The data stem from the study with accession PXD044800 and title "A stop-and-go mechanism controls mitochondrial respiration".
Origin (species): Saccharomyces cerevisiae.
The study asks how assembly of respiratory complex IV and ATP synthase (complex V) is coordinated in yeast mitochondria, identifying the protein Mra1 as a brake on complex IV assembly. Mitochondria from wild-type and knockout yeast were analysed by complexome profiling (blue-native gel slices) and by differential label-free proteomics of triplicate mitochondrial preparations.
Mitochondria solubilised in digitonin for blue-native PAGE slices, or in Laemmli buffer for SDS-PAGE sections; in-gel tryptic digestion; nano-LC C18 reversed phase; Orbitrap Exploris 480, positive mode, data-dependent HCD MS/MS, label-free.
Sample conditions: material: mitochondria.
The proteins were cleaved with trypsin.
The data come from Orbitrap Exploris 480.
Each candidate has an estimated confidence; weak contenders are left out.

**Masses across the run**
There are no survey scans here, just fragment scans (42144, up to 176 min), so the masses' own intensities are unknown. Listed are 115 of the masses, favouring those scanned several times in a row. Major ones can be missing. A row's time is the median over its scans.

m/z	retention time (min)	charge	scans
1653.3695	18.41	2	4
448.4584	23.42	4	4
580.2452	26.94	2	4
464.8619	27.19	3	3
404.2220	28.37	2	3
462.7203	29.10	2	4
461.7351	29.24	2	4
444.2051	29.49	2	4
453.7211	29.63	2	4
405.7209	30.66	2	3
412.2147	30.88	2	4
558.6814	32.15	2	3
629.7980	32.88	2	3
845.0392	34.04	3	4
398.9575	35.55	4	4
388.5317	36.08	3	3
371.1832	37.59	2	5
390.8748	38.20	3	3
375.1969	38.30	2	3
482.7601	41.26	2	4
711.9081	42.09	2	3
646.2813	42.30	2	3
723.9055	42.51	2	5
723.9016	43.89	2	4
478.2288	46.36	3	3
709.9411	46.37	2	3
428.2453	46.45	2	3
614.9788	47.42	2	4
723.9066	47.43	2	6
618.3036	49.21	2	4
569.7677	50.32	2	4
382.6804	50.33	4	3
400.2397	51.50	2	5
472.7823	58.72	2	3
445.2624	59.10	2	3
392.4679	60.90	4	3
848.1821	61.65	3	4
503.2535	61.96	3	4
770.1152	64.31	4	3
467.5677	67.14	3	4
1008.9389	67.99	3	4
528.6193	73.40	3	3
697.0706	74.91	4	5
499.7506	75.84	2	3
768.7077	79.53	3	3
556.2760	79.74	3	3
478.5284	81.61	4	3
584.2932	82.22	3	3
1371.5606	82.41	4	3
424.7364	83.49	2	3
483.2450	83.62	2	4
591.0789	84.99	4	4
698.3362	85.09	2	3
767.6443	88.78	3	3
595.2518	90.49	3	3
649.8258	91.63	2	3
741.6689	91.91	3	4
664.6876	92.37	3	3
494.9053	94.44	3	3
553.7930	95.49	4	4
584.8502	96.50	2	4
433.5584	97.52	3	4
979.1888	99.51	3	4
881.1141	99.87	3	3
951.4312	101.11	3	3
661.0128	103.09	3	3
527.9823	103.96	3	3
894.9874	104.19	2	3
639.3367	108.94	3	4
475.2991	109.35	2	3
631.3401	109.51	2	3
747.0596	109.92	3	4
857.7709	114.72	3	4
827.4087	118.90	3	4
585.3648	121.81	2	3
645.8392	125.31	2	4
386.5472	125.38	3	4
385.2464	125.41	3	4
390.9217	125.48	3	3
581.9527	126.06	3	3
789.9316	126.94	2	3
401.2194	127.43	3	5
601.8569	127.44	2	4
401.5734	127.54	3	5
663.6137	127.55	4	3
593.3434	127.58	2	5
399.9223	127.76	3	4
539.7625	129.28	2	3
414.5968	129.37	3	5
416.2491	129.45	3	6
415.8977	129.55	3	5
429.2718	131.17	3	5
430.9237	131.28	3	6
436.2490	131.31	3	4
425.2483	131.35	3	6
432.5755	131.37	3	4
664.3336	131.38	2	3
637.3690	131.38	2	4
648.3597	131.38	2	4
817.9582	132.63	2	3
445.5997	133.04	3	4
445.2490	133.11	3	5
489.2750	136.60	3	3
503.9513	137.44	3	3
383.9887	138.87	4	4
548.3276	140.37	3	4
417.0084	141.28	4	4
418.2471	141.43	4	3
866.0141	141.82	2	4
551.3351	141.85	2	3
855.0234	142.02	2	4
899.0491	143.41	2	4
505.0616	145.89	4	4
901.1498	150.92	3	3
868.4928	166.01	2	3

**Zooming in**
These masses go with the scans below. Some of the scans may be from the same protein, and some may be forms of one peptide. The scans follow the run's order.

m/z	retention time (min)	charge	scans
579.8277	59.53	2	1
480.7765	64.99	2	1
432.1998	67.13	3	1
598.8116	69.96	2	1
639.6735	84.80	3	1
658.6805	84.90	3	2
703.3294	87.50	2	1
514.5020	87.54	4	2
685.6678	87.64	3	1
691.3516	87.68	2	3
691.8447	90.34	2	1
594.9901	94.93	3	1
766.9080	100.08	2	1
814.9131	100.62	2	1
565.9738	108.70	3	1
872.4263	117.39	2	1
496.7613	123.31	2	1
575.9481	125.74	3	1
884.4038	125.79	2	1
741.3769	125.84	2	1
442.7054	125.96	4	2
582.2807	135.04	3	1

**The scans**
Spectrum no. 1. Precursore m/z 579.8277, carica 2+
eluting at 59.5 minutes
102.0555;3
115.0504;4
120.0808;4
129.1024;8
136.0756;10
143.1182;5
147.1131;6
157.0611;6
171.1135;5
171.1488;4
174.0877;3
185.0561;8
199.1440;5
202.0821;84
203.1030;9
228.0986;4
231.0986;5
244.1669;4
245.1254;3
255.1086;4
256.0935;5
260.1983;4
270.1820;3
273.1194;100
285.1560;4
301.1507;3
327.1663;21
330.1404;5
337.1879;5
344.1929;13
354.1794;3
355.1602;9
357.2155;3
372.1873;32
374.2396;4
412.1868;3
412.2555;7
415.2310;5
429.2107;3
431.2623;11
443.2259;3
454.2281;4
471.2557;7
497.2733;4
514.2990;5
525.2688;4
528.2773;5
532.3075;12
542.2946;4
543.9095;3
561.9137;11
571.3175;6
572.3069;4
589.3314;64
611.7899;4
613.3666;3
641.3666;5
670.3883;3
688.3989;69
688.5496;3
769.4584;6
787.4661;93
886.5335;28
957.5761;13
Top candidate: SNAVVVGTGNIK
Reliability: 0.99
Peak assignments: 147.1131 (y(1)); 260.1983 (y(2)); 374.2396 (y(3)); 431.2623 (y(4)); 532.3075 (y(5)); 589.3314 (y(6)); 688.3989 (y(7)); 787.4661 (y(8)); 886.5335 (y(9)); 957.5761 (y(10)); 202.0821 (b(2)); 273.1194 (b(3)); 372.1873 (b(4)); 471.2557 (b(5)); 129.1024 (y(1)-H2O); 357.2155 (y(3)-NH3); 514.2990 (y(5)-H2O); 572.3069 (y(6)-NH3); 670.3883 (y(7)-H2O); 769.4584 (y(8)-H2O); 185.0561 (b(2)-NH3); 255.1086 (b(3)-H2O); 256.0935 (b(3)-NH3); 354.1794 (b(4)-H2O); 355.1602 (b(4)-NH3); 454.2281 (b(5)-NH3); 174.0877 (a(2)); 245.1254 (a(3)); 344.1929 (a(4)); 571.3175 (p-NH3^2); 143.1182 (int AV-CO); 171.1135 (int AV); 171.1488 (int VV-CO); 199.1440 (int VV); 270.1820 (int AVV); 285.1560 (int NAV); 330.1404 (int GTGN)

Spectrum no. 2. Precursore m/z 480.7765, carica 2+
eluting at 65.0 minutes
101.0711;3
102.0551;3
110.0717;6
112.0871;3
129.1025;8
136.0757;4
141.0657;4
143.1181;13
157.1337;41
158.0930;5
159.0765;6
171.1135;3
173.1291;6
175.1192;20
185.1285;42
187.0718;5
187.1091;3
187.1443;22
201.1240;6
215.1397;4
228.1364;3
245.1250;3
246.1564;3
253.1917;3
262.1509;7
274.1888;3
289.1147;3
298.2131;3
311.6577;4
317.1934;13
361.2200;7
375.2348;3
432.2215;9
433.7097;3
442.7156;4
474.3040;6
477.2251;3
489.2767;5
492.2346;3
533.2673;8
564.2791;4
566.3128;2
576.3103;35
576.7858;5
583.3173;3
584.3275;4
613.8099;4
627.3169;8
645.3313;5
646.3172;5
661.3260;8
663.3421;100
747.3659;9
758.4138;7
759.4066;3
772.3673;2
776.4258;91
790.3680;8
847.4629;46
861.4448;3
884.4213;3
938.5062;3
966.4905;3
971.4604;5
Top candidate: LALSSNISR
Reliability: 0.99
Peak assignments: 175.1192 (y(1)); 262.1509 (y(2)); 375.2348 (y(3)); 489.2767 (y(4)); 576.3103 (y(5)); 663.3421 (y(6)); 776.4258 (y(7)); 847.4629 (y(8)); 185.1285 (b(2)); 298.2131 (b(3)); 158.0930 (y(1)-NH3); 245.1250 (y(2)-NH3); 645.3313 (y(6)-H2O); 646.3172 (y(6)-NH3); 758.4138 (y(7)-H2O); 759.4066 (y(7)-NH3); 157.1337 (a(2)); 173.1291 (int LS-CO); 201.1240 (int LS); 228.1364 (int NI); 289.1147 (int SSN); 112.0871 (imm R-NH3)

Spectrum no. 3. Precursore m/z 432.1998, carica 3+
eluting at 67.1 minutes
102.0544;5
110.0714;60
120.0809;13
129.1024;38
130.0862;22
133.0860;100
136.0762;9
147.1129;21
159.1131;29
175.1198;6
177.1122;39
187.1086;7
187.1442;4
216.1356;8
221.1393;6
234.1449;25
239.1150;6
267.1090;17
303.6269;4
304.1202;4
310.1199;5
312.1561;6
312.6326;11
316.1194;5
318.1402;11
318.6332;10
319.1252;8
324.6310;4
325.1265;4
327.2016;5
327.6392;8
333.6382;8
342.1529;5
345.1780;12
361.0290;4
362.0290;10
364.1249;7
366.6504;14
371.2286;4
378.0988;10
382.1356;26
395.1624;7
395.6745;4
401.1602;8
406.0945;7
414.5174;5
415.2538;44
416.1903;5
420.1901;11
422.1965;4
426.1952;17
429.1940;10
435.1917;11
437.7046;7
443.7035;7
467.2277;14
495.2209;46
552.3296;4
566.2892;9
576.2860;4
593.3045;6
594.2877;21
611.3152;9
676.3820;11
Top candidate: no confident match

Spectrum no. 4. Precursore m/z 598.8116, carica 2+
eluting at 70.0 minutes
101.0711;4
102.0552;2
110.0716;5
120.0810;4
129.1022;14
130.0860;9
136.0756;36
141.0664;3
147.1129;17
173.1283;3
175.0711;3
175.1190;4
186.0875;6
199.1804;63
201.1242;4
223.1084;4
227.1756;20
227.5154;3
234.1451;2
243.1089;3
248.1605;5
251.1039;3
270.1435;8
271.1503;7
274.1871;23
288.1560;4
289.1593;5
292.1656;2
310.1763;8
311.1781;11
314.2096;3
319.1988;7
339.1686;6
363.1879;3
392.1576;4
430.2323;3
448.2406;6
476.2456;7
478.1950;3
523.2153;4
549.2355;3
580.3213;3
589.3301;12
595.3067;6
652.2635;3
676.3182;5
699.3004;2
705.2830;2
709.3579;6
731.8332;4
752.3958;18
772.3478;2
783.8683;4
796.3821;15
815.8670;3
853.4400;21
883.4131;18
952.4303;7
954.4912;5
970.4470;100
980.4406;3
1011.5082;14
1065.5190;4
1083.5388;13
Top candidate: LLSSSNFEATK
Reliability: 0.99
Peak assignments: 147.1129 (y(1)); 248.1605 (y(2)); 319.1988 (y(3)); 448.2406 (y(4)); 595.3067 (y(5)); 709.3579 (y(6)); 796.3821 (y(7)); 883.4131 (y(8)); 970.4470 (y(9)); 1083.5388 (y(10)); 227.1756 (b(2)); 314.2096 (b(3)); 129.1022 (y(1)-H2O); 130.0860 (y(1)-NH3); 430.2323 (y(4)-H2O); 952.4303 (y(9)-H2O); 1065.5190 (y(10)-H2O); 199.1804 (a(2)); 173.1283 (int LS-CO); 175.0711 (int SS); 201.1242 (int LS); 270.1435 (int LSS-H2O); 288.1560 (int LSS); 478.1950 (int SNFE); 102.0552 (imm E); 120.0810 (imm F)

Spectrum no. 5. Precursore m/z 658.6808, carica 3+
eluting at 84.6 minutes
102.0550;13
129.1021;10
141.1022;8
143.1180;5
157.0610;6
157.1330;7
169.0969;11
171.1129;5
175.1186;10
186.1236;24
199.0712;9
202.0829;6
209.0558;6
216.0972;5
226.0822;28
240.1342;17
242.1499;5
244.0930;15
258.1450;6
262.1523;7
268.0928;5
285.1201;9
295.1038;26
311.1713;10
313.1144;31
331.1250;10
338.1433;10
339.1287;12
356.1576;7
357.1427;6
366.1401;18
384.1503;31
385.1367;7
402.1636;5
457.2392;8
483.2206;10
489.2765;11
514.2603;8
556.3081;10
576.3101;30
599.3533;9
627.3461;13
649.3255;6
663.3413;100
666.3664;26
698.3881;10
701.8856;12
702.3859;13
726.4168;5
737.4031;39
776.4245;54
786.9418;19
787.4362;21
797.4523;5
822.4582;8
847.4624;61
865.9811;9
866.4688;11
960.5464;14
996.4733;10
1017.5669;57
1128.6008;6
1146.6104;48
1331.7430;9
Against scan 2, the neutral mass is about 1013.48 Da heavier. The peaks in common include that scan's y(1), y(2), y(4), y(5), y(6), y(7) and y(8).
Top candidate: ENSAVAAK(cam)EGLALSSNISR
Reliability: 0.75
Peak assignments: 175.1186 (y(1)); 262.1523 (y(2)); 489.2765 (y(4)); 576.3101 (y(5)); 663.3413 (y(6)); 776.4245 (y(7)); 847.4624 (y(8)); 960.5464 (y(9)); 1017.5669 (y(10)); 1146.6104 (y(11)); 666.3664 (y(12)^2); 701.8856 (y(13)^2); 737.4031 (y(14)^2); 786.9418 (y(15)^2); 822.4582 (y(16)^2); 865.9811 (y(17)^2); 244.0930 (b(2)); 331.1250 (b(3)); 402.1636 (b(4)); 1128.6008 (y(11)-H2O); 226.0822 (b(2)-H2O); 313.1144 (b(3)-H2O); 384.1503 (b(4)-H2O); 385.1367 (b(4)-NH3); 483.2206 (b(5)-H2O); 996.4733 (b(10)-H2O); 102.0550 (a(1)); 216.0972 (a(2)); 143.1180 (int AV-CO); 171.1129 (int AV); 202.0829 (int NS); 240.1342 (int SAV-H2O); 242.1499 (int AVA); 258.1450 (int SAV); 457.2392 (int AAK(cam)E); 702.3859 (y(13)^2 13C); 787.4362 (y(15)^2 13C)

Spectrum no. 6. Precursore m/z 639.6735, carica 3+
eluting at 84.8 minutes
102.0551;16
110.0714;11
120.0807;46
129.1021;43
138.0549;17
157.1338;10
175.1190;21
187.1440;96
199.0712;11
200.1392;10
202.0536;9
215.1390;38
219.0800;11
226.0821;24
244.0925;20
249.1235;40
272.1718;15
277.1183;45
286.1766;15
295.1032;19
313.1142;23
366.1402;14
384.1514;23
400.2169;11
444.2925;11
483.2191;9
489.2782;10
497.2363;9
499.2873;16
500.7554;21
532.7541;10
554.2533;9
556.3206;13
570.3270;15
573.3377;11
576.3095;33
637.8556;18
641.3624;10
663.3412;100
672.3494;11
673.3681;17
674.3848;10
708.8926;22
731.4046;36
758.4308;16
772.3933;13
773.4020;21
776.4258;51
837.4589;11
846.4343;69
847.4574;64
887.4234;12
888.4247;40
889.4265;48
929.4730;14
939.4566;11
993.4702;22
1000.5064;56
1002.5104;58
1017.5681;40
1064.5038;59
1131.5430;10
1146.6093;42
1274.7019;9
Relative to scan 2, this peptide measures about 956.46 Da heavier. Recurring here: scan 2's y(1), y(4), y(5), y(6), y(7) and y(8).
Top candidate: ENSAVAAKEGLALSSNISR
Reliability: 0.99
Peak assignments: 175.1190 (y(1)); 489.2782 (y(4)); 576.3095 (y(5)); 663.3412 (y(6)); 776.4258 (y(7)); 847.4574 (y(8)); 1017.5681 (y(10)); 1146.6093 (y(11)); 1274.7019 (y(12)); 637.8556 (y(12)^2); 673.3681 (y(13)^2); 708.8926 (y(14)^2); 758.4308 (y(15)^2); 837.4589 (y(17)^2); 244.0925 (b(2)); 226.0821 (b(2)-H2O); 313.1142 (b(3)-H2O); 384.1514 (b(4)-H2O); 483.2191 (b(5)-H2O); 554.2533 (b(6)-H2O); 939.4566 (b(10)-H2O); 102.0551 (a(1)); 400.2169 (int AAKE)
Probably co-isolated: FEIDTDANVPR, 2+, precursor 638.81. Ions: 272.1718 (y(2)); 277.1183 (b(2)); 556.3206 (y(5)); 772.3933 (y(7)); 887.4234 (y(8)); 1000.5064 (y(9))

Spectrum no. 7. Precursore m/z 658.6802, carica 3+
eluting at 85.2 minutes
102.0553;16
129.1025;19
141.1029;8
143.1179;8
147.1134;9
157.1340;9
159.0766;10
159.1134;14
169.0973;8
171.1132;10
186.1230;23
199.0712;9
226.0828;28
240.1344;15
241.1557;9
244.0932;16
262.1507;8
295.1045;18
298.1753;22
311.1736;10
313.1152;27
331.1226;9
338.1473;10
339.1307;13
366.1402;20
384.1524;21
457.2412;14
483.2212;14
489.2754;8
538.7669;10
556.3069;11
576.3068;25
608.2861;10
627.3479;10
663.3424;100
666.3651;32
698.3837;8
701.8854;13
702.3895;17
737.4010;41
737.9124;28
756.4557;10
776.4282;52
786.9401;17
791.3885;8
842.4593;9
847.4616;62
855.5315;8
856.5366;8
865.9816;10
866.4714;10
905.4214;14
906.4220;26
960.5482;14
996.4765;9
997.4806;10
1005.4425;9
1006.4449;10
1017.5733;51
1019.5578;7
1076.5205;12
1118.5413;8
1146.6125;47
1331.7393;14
Relative to scan 6, the neutral mass is about 57.02 Da heavier. Shared peaks include scan 6's b(2), y(4), y(5), y(6), y(7), y(8), y(10) and y(11). Shifted by that mass, divided by the ion's charge: scan 6's y(12) to 1331.7393, y(12)^2 to 666.3651, y(13)^2 to 701.8854, y(14)^2 to 737.4010, y(15)^2 to 786.9401.
Top candidate: ENSAVAAK(cam)EGLALSSNISR
Reliability: 0.90
Peak assignments: 262.1507 (y(2)); 489.2754 (y(4)); 576.3068 (y(5)); 663.3424 (y(6)); 776.4282 (y(7)); 847.4616 (y(8)); 960.5482 (y(9)); 1017.5733 (y(10)); 1146.6125 (y(11)); 1331.7393 (y(12)); 666.3651 (y(12)^2); 701.8854 (y(13)^2); 737.4010 (y(14)^2); 786.9401 (y(15)^2); 865.9816 (y(17)^2); 244.0932 (b(2)); 331.1226 (b(3)); 226.0828 (b(2)-H2O); 313.1152 (b(3)-H2O); 384.1524 (b(4)-H2O); 483.2212 (b(5)-H2O); 996.4765 (b(10)-H2O); 791.3885 (b(16)-H2O^2); 102.0553 (a(1)); 143.1179 (int AV-CO); 159.0766 (int SA); 171.1132 (int AV); 457.2412 (int AAK(cam)E); 702.3895 (y(13)^2 13C); 997.4806 (b(10)-H2O 13C)

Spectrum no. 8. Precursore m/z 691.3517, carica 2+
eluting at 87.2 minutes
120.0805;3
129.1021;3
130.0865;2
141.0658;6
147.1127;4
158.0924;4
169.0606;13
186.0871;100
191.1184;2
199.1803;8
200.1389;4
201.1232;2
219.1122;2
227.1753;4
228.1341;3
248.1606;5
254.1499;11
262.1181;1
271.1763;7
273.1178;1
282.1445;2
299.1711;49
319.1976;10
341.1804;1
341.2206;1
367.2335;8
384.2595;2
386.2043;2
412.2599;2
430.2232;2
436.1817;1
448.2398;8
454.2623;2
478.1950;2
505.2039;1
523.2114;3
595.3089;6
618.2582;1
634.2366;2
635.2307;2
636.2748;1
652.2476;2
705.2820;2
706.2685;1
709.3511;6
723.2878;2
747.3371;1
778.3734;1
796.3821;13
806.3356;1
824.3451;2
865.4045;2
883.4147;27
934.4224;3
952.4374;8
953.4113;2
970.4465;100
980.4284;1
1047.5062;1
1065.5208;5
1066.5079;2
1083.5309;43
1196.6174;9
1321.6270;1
Compared with scan 4, this peptide measures about 185.08 Da heavier. Recurring here: that scan's y(3), y(4), y(5), y(6), y(7), y(8), y(9) and y(10). Shifted by that mass: that scan's b(2) to 412.2599 (b(4) here).
Top candidate: ANLLSSSNFEATK
Reliability: 0.99
Peak assignments: 147.1127 (y(1)); 248.1606 (y(2)); 319.1976 (y(3)); 448.2398 (y(4)); 595.3089 (y(5)); 709.3511 (y(6)); 796.3821 (y(7)); 883.4147 (y(8)); 970.4465 (y(9)); 1083.5309 (y(10)); 1196.6174 (y(11)); 186.0871 (b(2)); 299.1711 (b(3)); 412.2599 (b(4)); 129.1021 (y(1)-H2O); 130.0865 (y(1)-NH3); 778.3734 (y(7)-H2O); 865.4045 (y(8)-H2O); 952.4374 (y(9)-H2O); 953.4113 (y(9)-NH3); 1065.5208 (y(10)-H2O); 1066.5079 (y(10)-NH3); 169.0606 (b(2)-NH3); 282.1445 (b(3)-NH3); 158.0924 (a(2)); 271.1763 (a(3)); 384.2595 (a(4)); 199.1803 (int LL-CO); 200.1389 (int NL-CO); 201.1232 (int LS); 227.1753 (int LL); 228.1341 (int NL); 262.1181 (int NF); 341.2206 (int NLL); 436.1817 (int SSNF); 478.1950 (int SNFE); 120.0805 (imm F)

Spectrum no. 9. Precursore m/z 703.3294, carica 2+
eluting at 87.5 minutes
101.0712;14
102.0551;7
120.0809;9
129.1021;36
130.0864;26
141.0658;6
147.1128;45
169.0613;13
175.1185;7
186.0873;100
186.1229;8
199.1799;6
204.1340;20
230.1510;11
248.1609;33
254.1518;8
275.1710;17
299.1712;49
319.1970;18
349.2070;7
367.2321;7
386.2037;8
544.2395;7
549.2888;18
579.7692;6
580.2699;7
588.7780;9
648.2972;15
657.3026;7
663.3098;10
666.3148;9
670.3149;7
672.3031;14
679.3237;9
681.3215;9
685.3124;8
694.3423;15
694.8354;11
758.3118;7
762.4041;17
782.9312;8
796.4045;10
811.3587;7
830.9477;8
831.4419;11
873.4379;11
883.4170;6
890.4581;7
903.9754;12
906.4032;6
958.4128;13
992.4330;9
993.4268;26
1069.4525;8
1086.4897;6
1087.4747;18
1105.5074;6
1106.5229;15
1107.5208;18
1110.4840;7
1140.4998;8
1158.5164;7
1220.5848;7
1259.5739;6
Top candidate: no confident match

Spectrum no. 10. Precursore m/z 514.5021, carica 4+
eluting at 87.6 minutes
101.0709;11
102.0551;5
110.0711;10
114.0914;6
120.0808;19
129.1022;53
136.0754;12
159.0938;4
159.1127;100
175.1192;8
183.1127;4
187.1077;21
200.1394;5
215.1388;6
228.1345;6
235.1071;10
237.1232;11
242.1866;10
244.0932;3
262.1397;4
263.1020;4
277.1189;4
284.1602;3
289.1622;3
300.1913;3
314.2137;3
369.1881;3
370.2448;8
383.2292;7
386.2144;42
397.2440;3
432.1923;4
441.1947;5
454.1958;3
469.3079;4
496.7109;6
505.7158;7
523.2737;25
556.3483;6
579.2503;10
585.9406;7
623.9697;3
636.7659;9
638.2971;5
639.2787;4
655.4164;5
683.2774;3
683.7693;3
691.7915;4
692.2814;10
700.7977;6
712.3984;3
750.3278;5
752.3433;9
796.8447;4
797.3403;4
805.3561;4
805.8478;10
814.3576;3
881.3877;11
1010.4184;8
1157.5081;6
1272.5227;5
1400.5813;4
Top candidate: SVLKQVQDFEENDHPNR
Reliability: 0.99
Peak assignments: 175.1192 (y(1)); 289.1622 (y(2)); 386.2144 (y(3)); 523.2737 (y(4)); 262.1397 (y(4)^2); 638.2971 (y(5)); 752.3433 (y(6)); 881.3877 (y(7)); 441.1947 (y(7)^2); 1010.4184 (y(8)); 505.7158 (y(8)^2); 1157.5081 (y(9)); 579.2503 (y(9)^2); 1272.5227 (y(10)); 636.7659 (y(10)^2); 1400.5813 (y(11)); 700.7977 (y(11)^2); 750.3278 (y(12)^2); 814.3576 (y(13)^2); 585.9406 (y(14)^3); 187.1077 (b(2)); 300.1913 (b(3)); 556.3483 (b(5)); 655.4164 (b(6)); 369.1881 (y(3)-NH3); 432.1923 (y(7)-H2O^2); 496.7109 (y(8)-H2O^2); 691.7915 (y(11)-H2O^2); 692.2814 (y(11)-NH3^2); 805.3561 (y(13)-H2O^2); 805.8478 (y(13)-NH3^2); 383.2292 (b(7)-H2O^2); 159.1127 (a(2)); 200.1394 (int QV-CO); 228.1345 (int QV); 235.1071 (int DF-CO); 242.1866 (int LK); 244.0932 (int QD); 263.1020 (int DF); 277.1189 (int FE); 370.2448 (int LKQ); 101.0709 (imm Q); 102.0551 (imm E); 110.0711 (imm H); 120.0808 (imm F)

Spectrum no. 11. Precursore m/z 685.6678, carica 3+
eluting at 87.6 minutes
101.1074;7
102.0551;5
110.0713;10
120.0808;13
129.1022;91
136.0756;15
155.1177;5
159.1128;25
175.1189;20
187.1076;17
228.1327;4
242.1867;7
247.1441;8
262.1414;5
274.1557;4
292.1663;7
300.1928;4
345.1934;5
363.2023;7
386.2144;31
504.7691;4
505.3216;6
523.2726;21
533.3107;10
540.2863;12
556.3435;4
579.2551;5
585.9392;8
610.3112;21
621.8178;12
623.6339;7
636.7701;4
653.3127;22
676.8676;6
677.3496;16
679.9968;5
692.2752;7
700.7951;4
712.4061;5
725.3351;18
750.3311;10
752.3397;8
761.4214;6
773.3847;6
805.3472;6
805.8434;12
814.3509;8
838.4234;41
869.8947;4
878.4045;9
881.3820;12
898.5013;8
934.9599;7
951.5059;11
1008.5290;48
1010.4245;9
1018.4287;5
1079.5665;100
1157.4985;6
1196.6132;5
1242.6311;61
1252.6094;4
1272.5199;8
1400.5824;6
The same neutral mass as scan 10, in a different charge state and at about the same time. The peaks in common include scan 10's y(9)^2, y(10), y(10)^2, y(11), y(11)^2, y(12)^2, y(13)^2 and y(14)^3.
Top candidate: SVLKQVQDFEENDHPNR
Reliability: 0.99
Peak assignments: 175.1189 (y(1)); 386.2144 (y(3)); 523.2726 (y(4)); 262.1414 (y(4)^2); 752.3397 (y(6)); 881.3820 (y(7)); 1010.4245 (y(8)); 1157.4985 (y(9)); 579.2551 (y(9)^2); 1272.5199 (y(10)); 636.7701 (y(10)^2); 1400.5824 (y(11)); 700.7951 (y(11)^2); 750.3311 (y(12)^2); 814.3509 (y(13)^2); 878.4045 (y(14)^2); 585.9392 (y(14)^3); 934.9599 (y(15)^2); 623.6339 (y(15)^3); 187.1076 (b(2)); 300.1928 (b(3)); 556.3435 (b(5)); 898.5013 (b(8)); 692.2752 (y(11)-NH3^2); 805.3472 (y(13)-H2O^2); 805.8434 (y(13)-NH3^2); 869.8947 (y(14)-NH3^2); 159.1128 (a(2)); 679.9968 (p-NH3^3); 101.1074 (imm K); 102.0551 (imm E); 110.0713 (imm H); 120.0808 (imm F)

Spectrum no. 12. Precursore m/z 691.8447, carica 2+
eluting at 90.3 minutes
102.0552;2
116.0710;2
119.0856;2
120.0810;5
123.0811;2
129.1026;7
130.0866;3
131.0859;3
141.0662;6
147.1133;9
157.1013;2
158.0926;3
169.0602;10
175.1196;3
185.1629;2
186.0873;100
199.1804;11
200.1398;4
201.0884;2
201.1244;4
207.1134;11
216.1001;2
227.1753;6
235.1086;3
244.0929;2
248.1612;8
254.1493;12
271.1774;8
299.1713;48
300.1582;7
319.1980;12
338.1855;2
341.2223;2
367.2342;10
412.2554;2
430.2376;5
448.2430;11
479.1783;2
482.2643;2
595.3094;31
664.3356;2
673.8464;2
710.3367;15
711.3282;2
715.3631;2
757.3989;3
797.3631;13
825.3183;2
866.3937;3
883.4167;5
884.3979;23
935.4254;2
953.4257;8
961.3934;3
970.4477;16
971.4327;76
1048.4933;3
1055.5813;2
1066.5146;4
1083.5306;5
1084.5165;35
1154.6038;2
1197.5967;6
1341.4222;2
Compared with scan 8, this peptide measures about 0.99 Da heavier. Recurring here: that scan's b(2), b(3), b(4), y(1), y(2), y(3), y(4) and y(5). Moved by the same mass: scan 8's y(6) to 710.3367, y(7) to 797.3631, y(8) to 884.3979, y(9) to 971.4327, y(10) to 1084.5165.
Top candidate: ANLLSSSN(deam)FEATK
Reliability: 0.99
Peak assignments: 147.1133 (y(1)); 248.1612 (y(2)); 319.1980 (y(3)); 448.2430 (y(4)); 595.3094 (y(5)); 710.3367 (y(6)); 797.3631 (y(7)); 884.3979 (y(8)); 971.4327 (y(9)); 1084.5165 (y(10)); 1197.5967 (y(11)); 186.0873 (b(2)); 299.1713 (b(3)); 412.2554 (b(4)); 129.1026 (y(1)-H2O); 130.0866 (y(1)-NH3); 866.3937 (y(8)-H2O); 953.4257 (y(9)-H2O); 1066.5146 (y(10)-H2O); 169.0602 (b(2)-NH3); 482.2643 (b(5)-NH3); 158.0926 (a(2)); 271.1774 (a(3)); 199.1804 (int LL-CO); 201.0884 (int EA); 201.1244 (int LS); 227.1753 (int LL); 479.1783 (int SN(deam)FE); 102.0552 (imm E); 120.0810 (imm F)

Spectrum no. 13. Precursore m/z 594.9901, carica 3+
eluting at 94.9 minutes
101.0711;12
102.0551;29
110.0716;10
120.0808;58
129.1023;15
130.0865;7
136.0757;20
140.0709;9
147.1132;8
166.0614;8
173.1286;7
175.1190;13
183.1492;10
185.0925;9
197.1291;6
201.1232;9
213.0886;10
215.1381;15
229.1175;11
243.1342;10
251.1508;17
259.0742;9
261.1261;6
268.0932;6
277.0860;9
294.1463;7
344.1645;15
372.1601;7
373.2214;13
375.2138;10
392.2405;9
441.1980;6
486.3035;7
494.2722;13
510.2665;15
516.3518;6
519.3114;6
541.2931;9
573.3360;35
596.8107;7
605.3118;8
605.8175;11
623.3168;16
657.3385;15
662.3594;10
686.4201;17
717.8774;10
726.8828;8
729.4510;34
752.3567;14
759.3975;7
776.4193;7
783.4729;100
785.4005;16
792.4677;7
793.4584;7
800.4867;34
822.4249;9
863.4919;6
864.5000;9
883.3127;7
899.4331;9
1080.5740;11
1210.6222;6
Top candidate: LHSTAFQNTPLSLPTR
Reliability: 0.99
Peak assignments: 175.1190 (y(1)); 373.2214 (y(3)); 486.3035 (y(4)); 573.3360 (y(5)); 686.4201 (y(6)); 783.4729 (y(7)); 392.2405 (y(7)^2); 251.1508 (b(2)); 510.2665 (b(5)); 657.3385 (b(6)); 785.4005 (b(7)); 899.4331 (b(8)); 1210.6222 (b(11)); 605.8175 (b(11)^2); 596.8107 (b(11)-H2O^2); 173.1286 (int LS-CO); 201.1232 (int LS); 101.0711 (imm Q); 110.0716 (imm H); 120.0808 (imm F)

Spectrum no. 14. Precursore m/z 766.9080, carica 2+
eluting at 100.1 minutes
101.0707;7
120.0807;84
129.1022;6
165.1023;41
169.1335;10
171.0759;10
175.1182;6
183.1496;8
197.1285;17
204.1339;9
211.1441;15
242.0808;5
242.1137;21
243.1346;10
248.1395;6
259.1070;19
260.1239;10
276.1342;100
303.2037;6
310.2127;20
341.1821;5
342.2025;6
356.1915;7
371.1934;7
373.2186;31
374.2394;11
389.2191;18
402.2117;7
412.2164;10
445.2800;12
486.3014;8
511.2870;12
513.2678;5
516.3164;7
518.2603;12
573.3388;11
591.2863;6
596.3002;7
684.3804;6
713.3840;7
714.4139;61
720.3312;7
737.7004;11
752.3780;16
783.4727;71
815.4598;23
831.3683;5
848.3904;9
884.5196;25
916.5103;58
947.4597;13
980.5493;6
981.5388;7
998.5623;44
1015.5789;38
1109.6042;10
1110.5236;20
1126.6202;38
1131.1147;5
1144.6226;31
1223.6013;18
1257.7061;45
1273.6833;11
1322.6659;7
Relative to scan 13, this peptide measures about 250.15 Da lighter. The peaks in common include scan 13's y(1), y(3), y(4), y(5) and y(7). Shifted by that mass: that scan's b(5) to 260.1239 (b(3) here).
Top candidate: STAFQNTPLSLPTR
Reliability: 0.99
Peak assignments: 175.1182 (y(1)); 373.2186 (y(3)); 486.3014 (y(4)); 573.3388 (y(5)); 783.4727 (y(7)); 884.5196 (y(8)); 998.5623 (y(9)); 1126.6202 (y(10)); 1273.6833 (y(11)); 260.1239 (b(3)); 356.1915 (y(3)-NH3); 980.5493 (y(9)-H2O); 981.5388 (y(9)-NH3); 1109.6042 (y(10)-NH3); 171.0759 (b(2)-H2O); 242.1137 (b(3)-H2O); 101.0707 (imm Q); 120.0807 (imm F)

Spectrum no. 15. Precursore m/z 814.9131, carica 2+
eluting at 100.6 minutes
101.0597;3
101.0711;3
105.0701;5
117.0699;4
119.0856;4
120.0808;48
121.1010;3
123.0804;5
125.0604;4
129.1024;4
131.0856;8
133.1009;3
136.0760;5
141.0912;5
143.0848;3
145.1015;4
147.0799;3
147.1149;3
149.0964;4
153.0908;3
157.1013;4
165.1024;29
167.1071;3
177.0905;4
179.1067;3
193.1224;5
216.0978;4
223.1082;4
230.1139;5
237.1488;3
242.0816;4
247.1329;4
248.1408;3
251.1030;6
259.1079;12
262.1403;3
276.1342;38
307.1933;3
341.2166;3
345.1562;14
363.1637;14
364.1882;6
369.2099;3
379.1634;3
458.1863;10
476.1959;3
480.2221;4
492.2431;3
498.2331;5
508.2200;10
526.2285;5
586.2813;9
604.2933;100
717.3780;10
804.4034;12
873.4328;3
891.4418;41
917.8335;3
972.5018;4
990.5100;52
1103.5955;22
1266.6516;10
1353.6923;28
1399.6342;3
Top candidate: FQSYIVSSLPGSTDK
Reliability: 0.99
Peak assignments: 147.1149 (y(1)); 262.1403 (y(2)); 604.2933 (y(6)); 717.3780 (y(7)); 804.4034 (y(8)); 891.4418 (y(9)); 990.5100 (y(10)); 1103.5955 (y(11)); 1353.6923 (y(13)); 276.1342 (b(2)); 363.1637 (b(3)); 526.2285 (b(4)); 1266.6516 (b(12)); 129.1024 (y(1)-H2O); 586.2813 (y(6)-H2O); 873.4328 (y(9)-H2O); 972.5018 (y(10)-H2O); 259.1079 (b(2)-NH3); 345.1562 (b(3)-H2O); 508.2200 (b(4)-H2O); 248.1408 (a(2)); 498.2331 (a(4)); 216.0978 (int QS); 223.1082 (int SY-CO); 251.1030 (int SY); 364.1882 (int SYI); 379.1634 (int QSY); 458.1863 (int PGSTD); 492.2431 (int QSYI); 101.0711 (imm Q); 120.0808 (imm F); 136.0760 (imm Y)

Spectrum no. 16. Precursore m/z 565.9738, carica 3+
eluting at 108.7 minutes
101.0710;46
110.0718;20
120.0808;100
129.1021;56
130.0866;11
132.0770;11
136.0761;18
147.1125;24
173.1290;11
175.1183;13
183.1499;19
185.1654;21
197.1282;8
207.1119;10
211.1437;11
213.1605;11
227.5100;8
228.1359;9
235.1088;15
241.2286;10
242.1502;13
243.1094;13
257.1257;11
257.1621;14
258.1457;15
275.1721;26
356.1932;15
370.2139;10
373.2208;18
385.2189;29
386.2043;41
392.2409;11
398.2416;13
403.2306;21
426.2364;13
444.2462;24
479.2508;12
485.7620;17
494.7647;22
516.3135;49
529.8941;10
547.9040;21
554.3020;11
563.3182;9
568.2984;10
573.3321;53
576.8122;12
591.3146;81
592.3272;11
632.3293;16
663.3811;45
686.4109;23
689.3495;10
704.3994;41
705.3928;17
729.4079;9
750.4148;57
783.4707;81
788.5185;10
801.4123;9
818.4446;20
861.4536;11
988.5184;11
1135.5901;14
Top candidate: KSLDFLNQSFIQQK
Reliability: 0.99
Peak assignments: 147.1125 (y(1)); 275.1721 (y(2)); 403.2306 (y(3)); 516.3135 (y(4)); 663.3811 (y(5)); 750.4148 (y(6)); 444.2462 (b(4)); 591.3146 (b(5)); 704.3994 (b(6)); 818.4446 (b(7)); 129.1021 (y(1)-H2O); 130.0866 (y(1)-NH3); 257.1621 (y(2)-H2O); 258.1457 (y(2)-NH3); 385.2189 (y(3)-H2O); 386.2043 (y(3)-NH3); 861.4536 (y(7)-NH3); 426.2364 (b(4)-H2O); 801.4123 (b(7)-NH3); 563.3182 (a(5)); 207.1119 (int SF-CO); 228.1359 (int LN); 235.1088 (int SF); 242.1502 (int IQ); 243.1094 (int NQ); 257.1257 (int QQ); 356.1932 (int LNQ); 101.0710 (imm Q); 120.0808 (imm F)

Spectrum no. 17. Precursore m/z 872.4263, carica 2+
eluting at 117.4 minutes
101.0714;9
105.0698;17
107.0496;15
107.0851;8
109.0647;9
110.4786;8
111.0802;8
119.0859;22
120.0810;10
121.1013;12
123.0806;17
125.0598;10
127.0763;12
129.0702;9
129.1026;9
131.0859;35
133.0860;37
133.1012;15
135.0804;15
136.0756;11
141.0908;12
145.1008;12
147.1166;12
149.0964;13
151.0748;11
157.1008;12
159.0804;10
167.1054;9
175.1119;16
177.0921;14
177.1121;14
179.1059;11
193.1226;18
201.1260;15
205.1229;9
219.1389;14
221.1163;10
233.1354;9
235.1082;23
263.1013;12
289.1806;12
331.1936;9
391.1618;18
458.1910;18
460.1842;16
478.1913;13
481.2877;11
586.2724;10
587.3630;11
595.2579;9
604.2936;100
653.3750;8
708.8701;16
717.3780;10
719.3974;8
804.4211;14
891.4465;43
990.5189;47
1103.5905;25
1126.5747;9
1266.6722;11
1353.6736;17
Against scan 15, the neutral mass is about 115.03 Da heavier. Shared peaks include that scan's y(6), y(7), y(8), y(9), y(10), y(11) and y(13). Moved by the same mass: that scan's b(2) to 391.1618 (b(3) here), b(3) to 478.1913 (b(4) here).
Top candidate: DFQSYIVSSLPGSTDK
Reliability: 0.99
Peak assignments: 604.2936 (y(6)); 717.3780 (y(7)); 804.4211 (y(8)); 891.4465 (y(9)); 990.5189 (y(10)); 1103.5905 (y(11)); 1266.6722 (y(12)); 1353.6736 (y(13)); 263.1013 (b(2)); 391.1618 (b(3)); 478.1913 (b(4)); 129.1026 (y(1)-H2O); 586.2724 (y(6)-H2O); 460.1842 (b(4)-H2O); 235.1082 (a(2)); 458.1910 (int PGSTD); 101.0714 (imm Q); 120.0810 (imm F); 136.0756 (imm Y)

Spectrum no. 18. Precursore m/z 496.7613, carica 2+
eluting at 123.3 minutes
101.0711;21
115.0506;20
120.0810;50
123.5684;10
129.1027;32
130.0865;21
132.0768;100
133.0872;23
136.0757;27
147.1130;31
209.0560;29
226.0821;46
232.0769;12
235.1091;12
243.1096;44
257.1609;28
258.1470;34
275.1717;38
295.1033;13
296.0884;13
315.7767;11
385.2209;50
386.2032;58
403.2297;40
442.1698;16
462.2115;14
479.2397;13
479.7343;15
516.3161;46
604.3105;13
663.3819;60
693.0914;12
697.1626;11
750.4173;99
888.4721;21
Compared with scan 16, this peptide measures about 703.39 Da lighter. Shared peaks include scan 16's y(1), y(2), y(3), y(4), y(5) and y(6).
Top candidate: NQSFIQQK
Reliability: 0.99
Peak assignments: 147.1130 (y(1)); 275.1717 (y(2)); 403.2297 (y(3)); 516.3161 (y(4)); 663.3819 (y(5)); 750.4173 (y(6)); 243.1096 (b(2)); 129.1027 (y(1)-H2O); 130.0865 (y(1)-NH3); 257.1609 (y(2)-H2O); 258.1470 (y(2)-NH3); 385.2209 (y(3)-H2O); 386.2032 (y(3)-NH3); 226.0821 (b(2)-NH3); 235.1091 (int SF); 101.0711 (imm Q); 120.0810 (imm F)

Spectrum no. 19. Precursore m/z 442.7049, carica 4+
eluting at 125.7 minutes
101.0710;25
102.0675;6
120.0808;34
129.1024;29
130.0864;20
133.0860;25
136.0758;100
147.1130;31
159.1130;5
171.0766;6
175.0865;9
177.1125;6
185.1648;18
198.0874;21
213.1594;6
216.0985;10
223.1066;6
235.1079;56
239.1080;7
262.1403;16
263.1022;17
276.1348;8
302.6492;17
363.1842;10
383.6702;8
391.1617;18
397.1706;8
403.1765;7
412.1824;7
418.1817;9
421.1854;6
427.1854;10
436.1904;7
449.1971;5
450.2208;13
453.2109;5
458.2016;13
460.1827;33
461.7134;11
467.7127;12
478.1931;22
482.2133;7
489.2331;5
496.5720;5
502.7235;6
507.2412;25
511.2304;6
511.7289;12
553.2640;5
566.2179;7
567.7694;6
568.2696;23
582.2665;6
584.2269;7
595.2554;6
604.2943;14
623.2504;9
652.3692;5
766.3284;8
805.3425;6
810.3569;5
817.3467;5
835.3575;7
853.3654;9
Top candidate: not identified

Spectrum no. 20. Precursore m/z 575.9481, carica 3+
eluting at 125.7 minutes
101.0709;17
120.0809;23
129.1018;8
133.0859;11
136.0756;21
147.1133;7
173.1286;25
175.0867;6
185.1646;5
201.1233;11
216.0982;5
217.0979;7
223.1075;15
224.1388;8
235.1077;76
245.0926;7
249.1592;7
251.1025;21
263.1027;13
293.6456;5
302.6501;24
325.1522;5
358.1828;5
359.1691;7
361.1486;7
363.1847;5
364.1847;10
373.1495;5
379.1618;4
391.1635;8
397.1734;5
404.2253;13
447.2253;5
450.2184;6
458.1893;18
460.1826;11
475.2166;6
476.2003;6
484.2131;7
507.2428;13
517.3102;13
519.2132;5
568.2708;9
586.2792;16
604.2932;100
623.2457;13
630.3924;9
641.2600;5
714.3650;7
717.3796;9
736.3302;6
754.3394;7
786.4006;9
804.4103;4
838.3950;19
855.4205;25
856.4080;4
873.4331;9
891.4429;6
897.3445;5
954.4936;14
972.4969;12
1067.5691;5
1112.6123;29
Top candidate: no confident match

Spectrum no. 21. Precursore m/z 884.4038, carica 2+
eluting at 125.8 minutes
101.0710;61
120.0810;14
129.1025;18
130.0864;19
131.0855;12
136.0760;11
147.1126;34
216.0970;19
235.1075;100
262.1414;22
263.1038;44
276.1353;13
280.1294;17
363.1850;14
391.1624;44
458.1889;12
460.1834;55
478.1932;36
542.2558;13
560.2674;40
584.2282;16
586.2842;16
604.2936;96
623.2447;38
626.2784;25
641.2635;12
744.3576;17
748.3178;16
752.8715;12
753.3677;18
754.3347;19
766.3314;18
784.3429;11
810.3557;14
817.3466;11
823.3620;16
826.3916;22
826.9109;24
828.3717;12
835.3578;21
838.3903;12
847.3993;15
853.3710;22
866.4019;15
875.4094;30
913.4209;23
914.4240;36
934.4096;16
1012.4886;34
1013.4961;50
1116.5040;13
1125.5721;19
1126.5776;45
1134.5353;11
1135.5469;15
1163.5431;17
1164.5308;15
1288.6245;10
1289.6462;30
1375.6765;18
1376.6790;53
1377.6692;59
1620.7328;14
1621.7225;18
Top candidate: no reliable match

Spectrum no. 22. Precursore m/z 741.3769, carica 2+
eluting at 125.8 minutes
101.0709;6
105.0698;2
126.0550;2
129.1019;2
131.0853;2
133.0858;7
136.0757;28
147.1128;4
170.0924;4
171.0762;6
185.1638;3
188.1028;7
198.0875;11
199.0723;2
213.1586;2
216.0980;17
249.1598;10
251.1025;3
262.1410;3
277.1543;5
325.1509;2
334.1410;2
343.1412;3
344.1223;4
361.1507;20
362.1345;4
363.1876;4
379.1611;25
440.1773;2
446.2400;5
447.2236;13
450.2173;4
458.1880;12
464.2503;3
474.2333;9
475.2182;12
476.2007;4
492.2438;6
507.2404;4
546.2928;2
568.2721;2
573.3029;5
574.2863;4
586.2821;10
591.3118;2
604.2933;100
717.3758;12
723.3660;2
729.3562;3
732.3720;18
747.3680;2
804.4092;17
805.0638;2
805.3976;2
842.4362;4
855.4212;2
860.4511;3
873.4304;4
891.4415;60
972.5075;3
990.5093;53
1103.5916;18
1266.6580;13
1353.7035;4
Relative to scan 15, this peptide measures about 147.07 Da lighter. Shared peaks include scan 15's y(1), y(2), y(6), y(7), y(8), y(9), y(10) and y(11). Shifted by that mass: scan 15's b(3) to 216.0980 (b(2) here), b(4) to 379.1611 (b(3) here).
Top candidate: QSYIVSSLPGSTDK
Reliability: 0.99
Peak assignments: 147.1128 (y(1)); 262.1410 (y(2)); 363.1876 (y(3)); 450.2173 (y(4)); 507.2404 (y(5)); 604.2933 (y(6)); 717.3758 (y(7)); 804.4092 (y(8)); 891.4415 (y(9)); 990.5093 (y(10)); 1103.5916 (y(11)); 1266.6580 (y(12)); 216.0980 (b(2)); 379.1611 (b(3)); 492.2438 (b(4)); 591.3118 (b(5)); 129.1019 (y(1)-H2O); 586.2821 (y(6)-H2O); 873.4304 (y(9)-H2O); 972.5075 (y(10)-H2O); 198.0875 (b(2)-H2O); 199.0723 (b(2)-NH3); 361.1507 (b(3)-H2O); 362.1345 (b(3)-NH3); 474.2333 (b(4)-H2O); 475.2182 (b(4)-NH3); 573.3029 (b(5)-H2O); 574.2863 (b(5)-NH3); 747.3680 (b(7)-H2O); 860.4511 (b(8)-H2O); 101.0709 (a(1)); 188.1028 (a(2)); 464.2503 (a(4)); 732.3720 (p-H2O^2); 185.1638 (int IV-CO); 213.1586 (int IV); 249.1598 (int YI-CO); 251.1025 (int SY); 277.1543 (int YI); 458.1880 (int PGSTD); 136.0757 (imm Y)

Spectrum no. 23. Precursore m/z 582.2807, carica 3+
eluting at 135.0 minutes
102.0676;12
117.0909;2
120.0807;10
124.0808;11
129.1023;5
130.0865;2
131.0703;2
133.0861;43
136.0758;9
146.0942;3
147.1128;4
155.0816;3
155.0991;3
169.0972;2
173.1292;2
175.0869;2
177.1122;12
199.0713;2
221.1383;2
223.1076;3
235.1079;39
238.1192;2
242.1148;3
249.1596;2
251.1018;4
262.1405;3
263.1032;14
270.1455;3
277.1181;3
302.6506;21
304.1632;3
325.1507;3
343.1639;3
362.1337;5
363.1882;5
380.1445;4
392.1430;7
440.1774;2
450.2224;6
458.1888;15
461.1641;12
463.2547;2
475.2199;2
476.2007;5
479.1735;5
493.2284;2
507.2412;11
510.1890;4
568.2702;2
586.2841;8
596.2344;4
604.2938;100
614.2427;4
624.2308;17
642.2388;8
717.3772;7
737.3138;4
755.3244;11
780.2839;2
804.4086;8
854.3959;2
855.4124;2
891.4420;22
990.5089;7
Relative to scan 17, the neutral mass is about 0.98 Da heavier. Recurring here: scan 17's b(2), y(6), y(7), y(8), y(9) and y(10). Shifted by that mass: that scan's b(3) to 392.1430, b(4) to 479.1735.
Top candidate: DFQ(deam)SYIVSSLPGSTDK
Reliability: 0.99
Peak assignments: 147.1128 (y(1)); 262.1405 (y(2)); 363.1882 (y(3)); 450.2224 (y(4)); 507.2412 (y(5)); 604.2938 (y(6)); 302.6506 (y(6)^2); 717.3772 (y(7)); 804.4086 (y(8)); 891.4420 (y(9)); 990.5089 (y(10)); 263.1032 (b(2)); 392.1430 (b(3)); 479.1735 (b(4)); 642.2388 (b(5)); 755.3244 (b(6)); 854.3959 (b(7)); 129.1023 (y(1)-H2O); 130.0865 (y(1)-NH3); 586.2841 (y(6)-H2O); 461.1641 (b(4)-H2O); 624.2308 (b(5)-H2O); 737.3138 (b(6)-H2O); 235.1079 (a(2)); 614.2427 (a(5)); 155.0816 (int PG); 223.1076 (int SY-CO); 242.1148 (int PGS); 251.1018 (int SY); 277.1181 (int FQ(deam)); 343.1639 (int PGST); 362.1337 (int Q(deam)SY-H2O); 380.1445 (int Q(deam)SY); 458.1888 (int PGSTD); 463.2547 (int SYIV); 493.2284 (int Q(deam)SYI); 120.0807 (imm F); 136.0758 (imm Y)

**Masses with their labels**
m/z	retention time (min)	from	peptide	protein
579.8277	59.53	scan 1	SNAVVVGTGNIK	COR1
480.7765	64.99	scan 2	LALSSNISR	COR1
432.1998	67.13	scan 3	not assigned	-
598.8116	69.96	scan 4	LLSSSNFEATK	COR1
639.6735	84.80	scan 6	ENSAVAAKEGLALSSNISR	COR1
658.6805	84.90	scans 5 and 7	ENSAVAAK(cam)EGLALSSNISR	COR1
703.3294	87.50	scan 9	not assigned	-
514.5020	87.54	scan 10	SVLKQVQDFEENDHPNR	COR1
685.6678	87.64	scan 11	SVLKQVQDFEENDHPNR	COR1
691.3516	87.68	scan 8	ANLLSSSNFEATK	COR1
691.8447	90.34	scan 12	ANLLSSSN(deam)FEATK	COR1
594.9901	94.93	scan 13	LHSTAFQNTPLSLPTR	COR1
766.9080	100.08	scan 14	STAFQNTPLSLPTR	COR1
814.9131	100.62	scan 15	FQSYIVSSLPGSTDK	COR1
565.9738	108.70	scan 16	KSLDFLNQSFIQQK	COR1
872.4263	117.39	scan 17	DFQSYIVSSLPGSTDK	COR1
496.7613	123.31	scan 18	NQSFIQQK	COR1
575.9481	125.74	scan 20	not assigned	-
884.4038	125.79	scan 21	not assigned	-
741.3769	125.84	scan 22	QSYIVSSLPGSTDK	COR1
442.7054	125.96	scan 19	not assigned	-
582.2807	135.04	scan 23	DFQ(deam)SYIVSSLPGSTDK	COR1

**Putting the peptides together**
- Scans 1, 2, 4, 6, 7, 8, 10, 11, 12, 13, 14, 15, 16, 17, 18, 22 and 23: 13 peptides of Cytochrome b-c1 complex subunit 1, mitochondrial (COR1, P07256). These scans cover residues 81-141, 143-159, 164-179 and 204-215 of its 457 residues. Scan 5 may belong here too.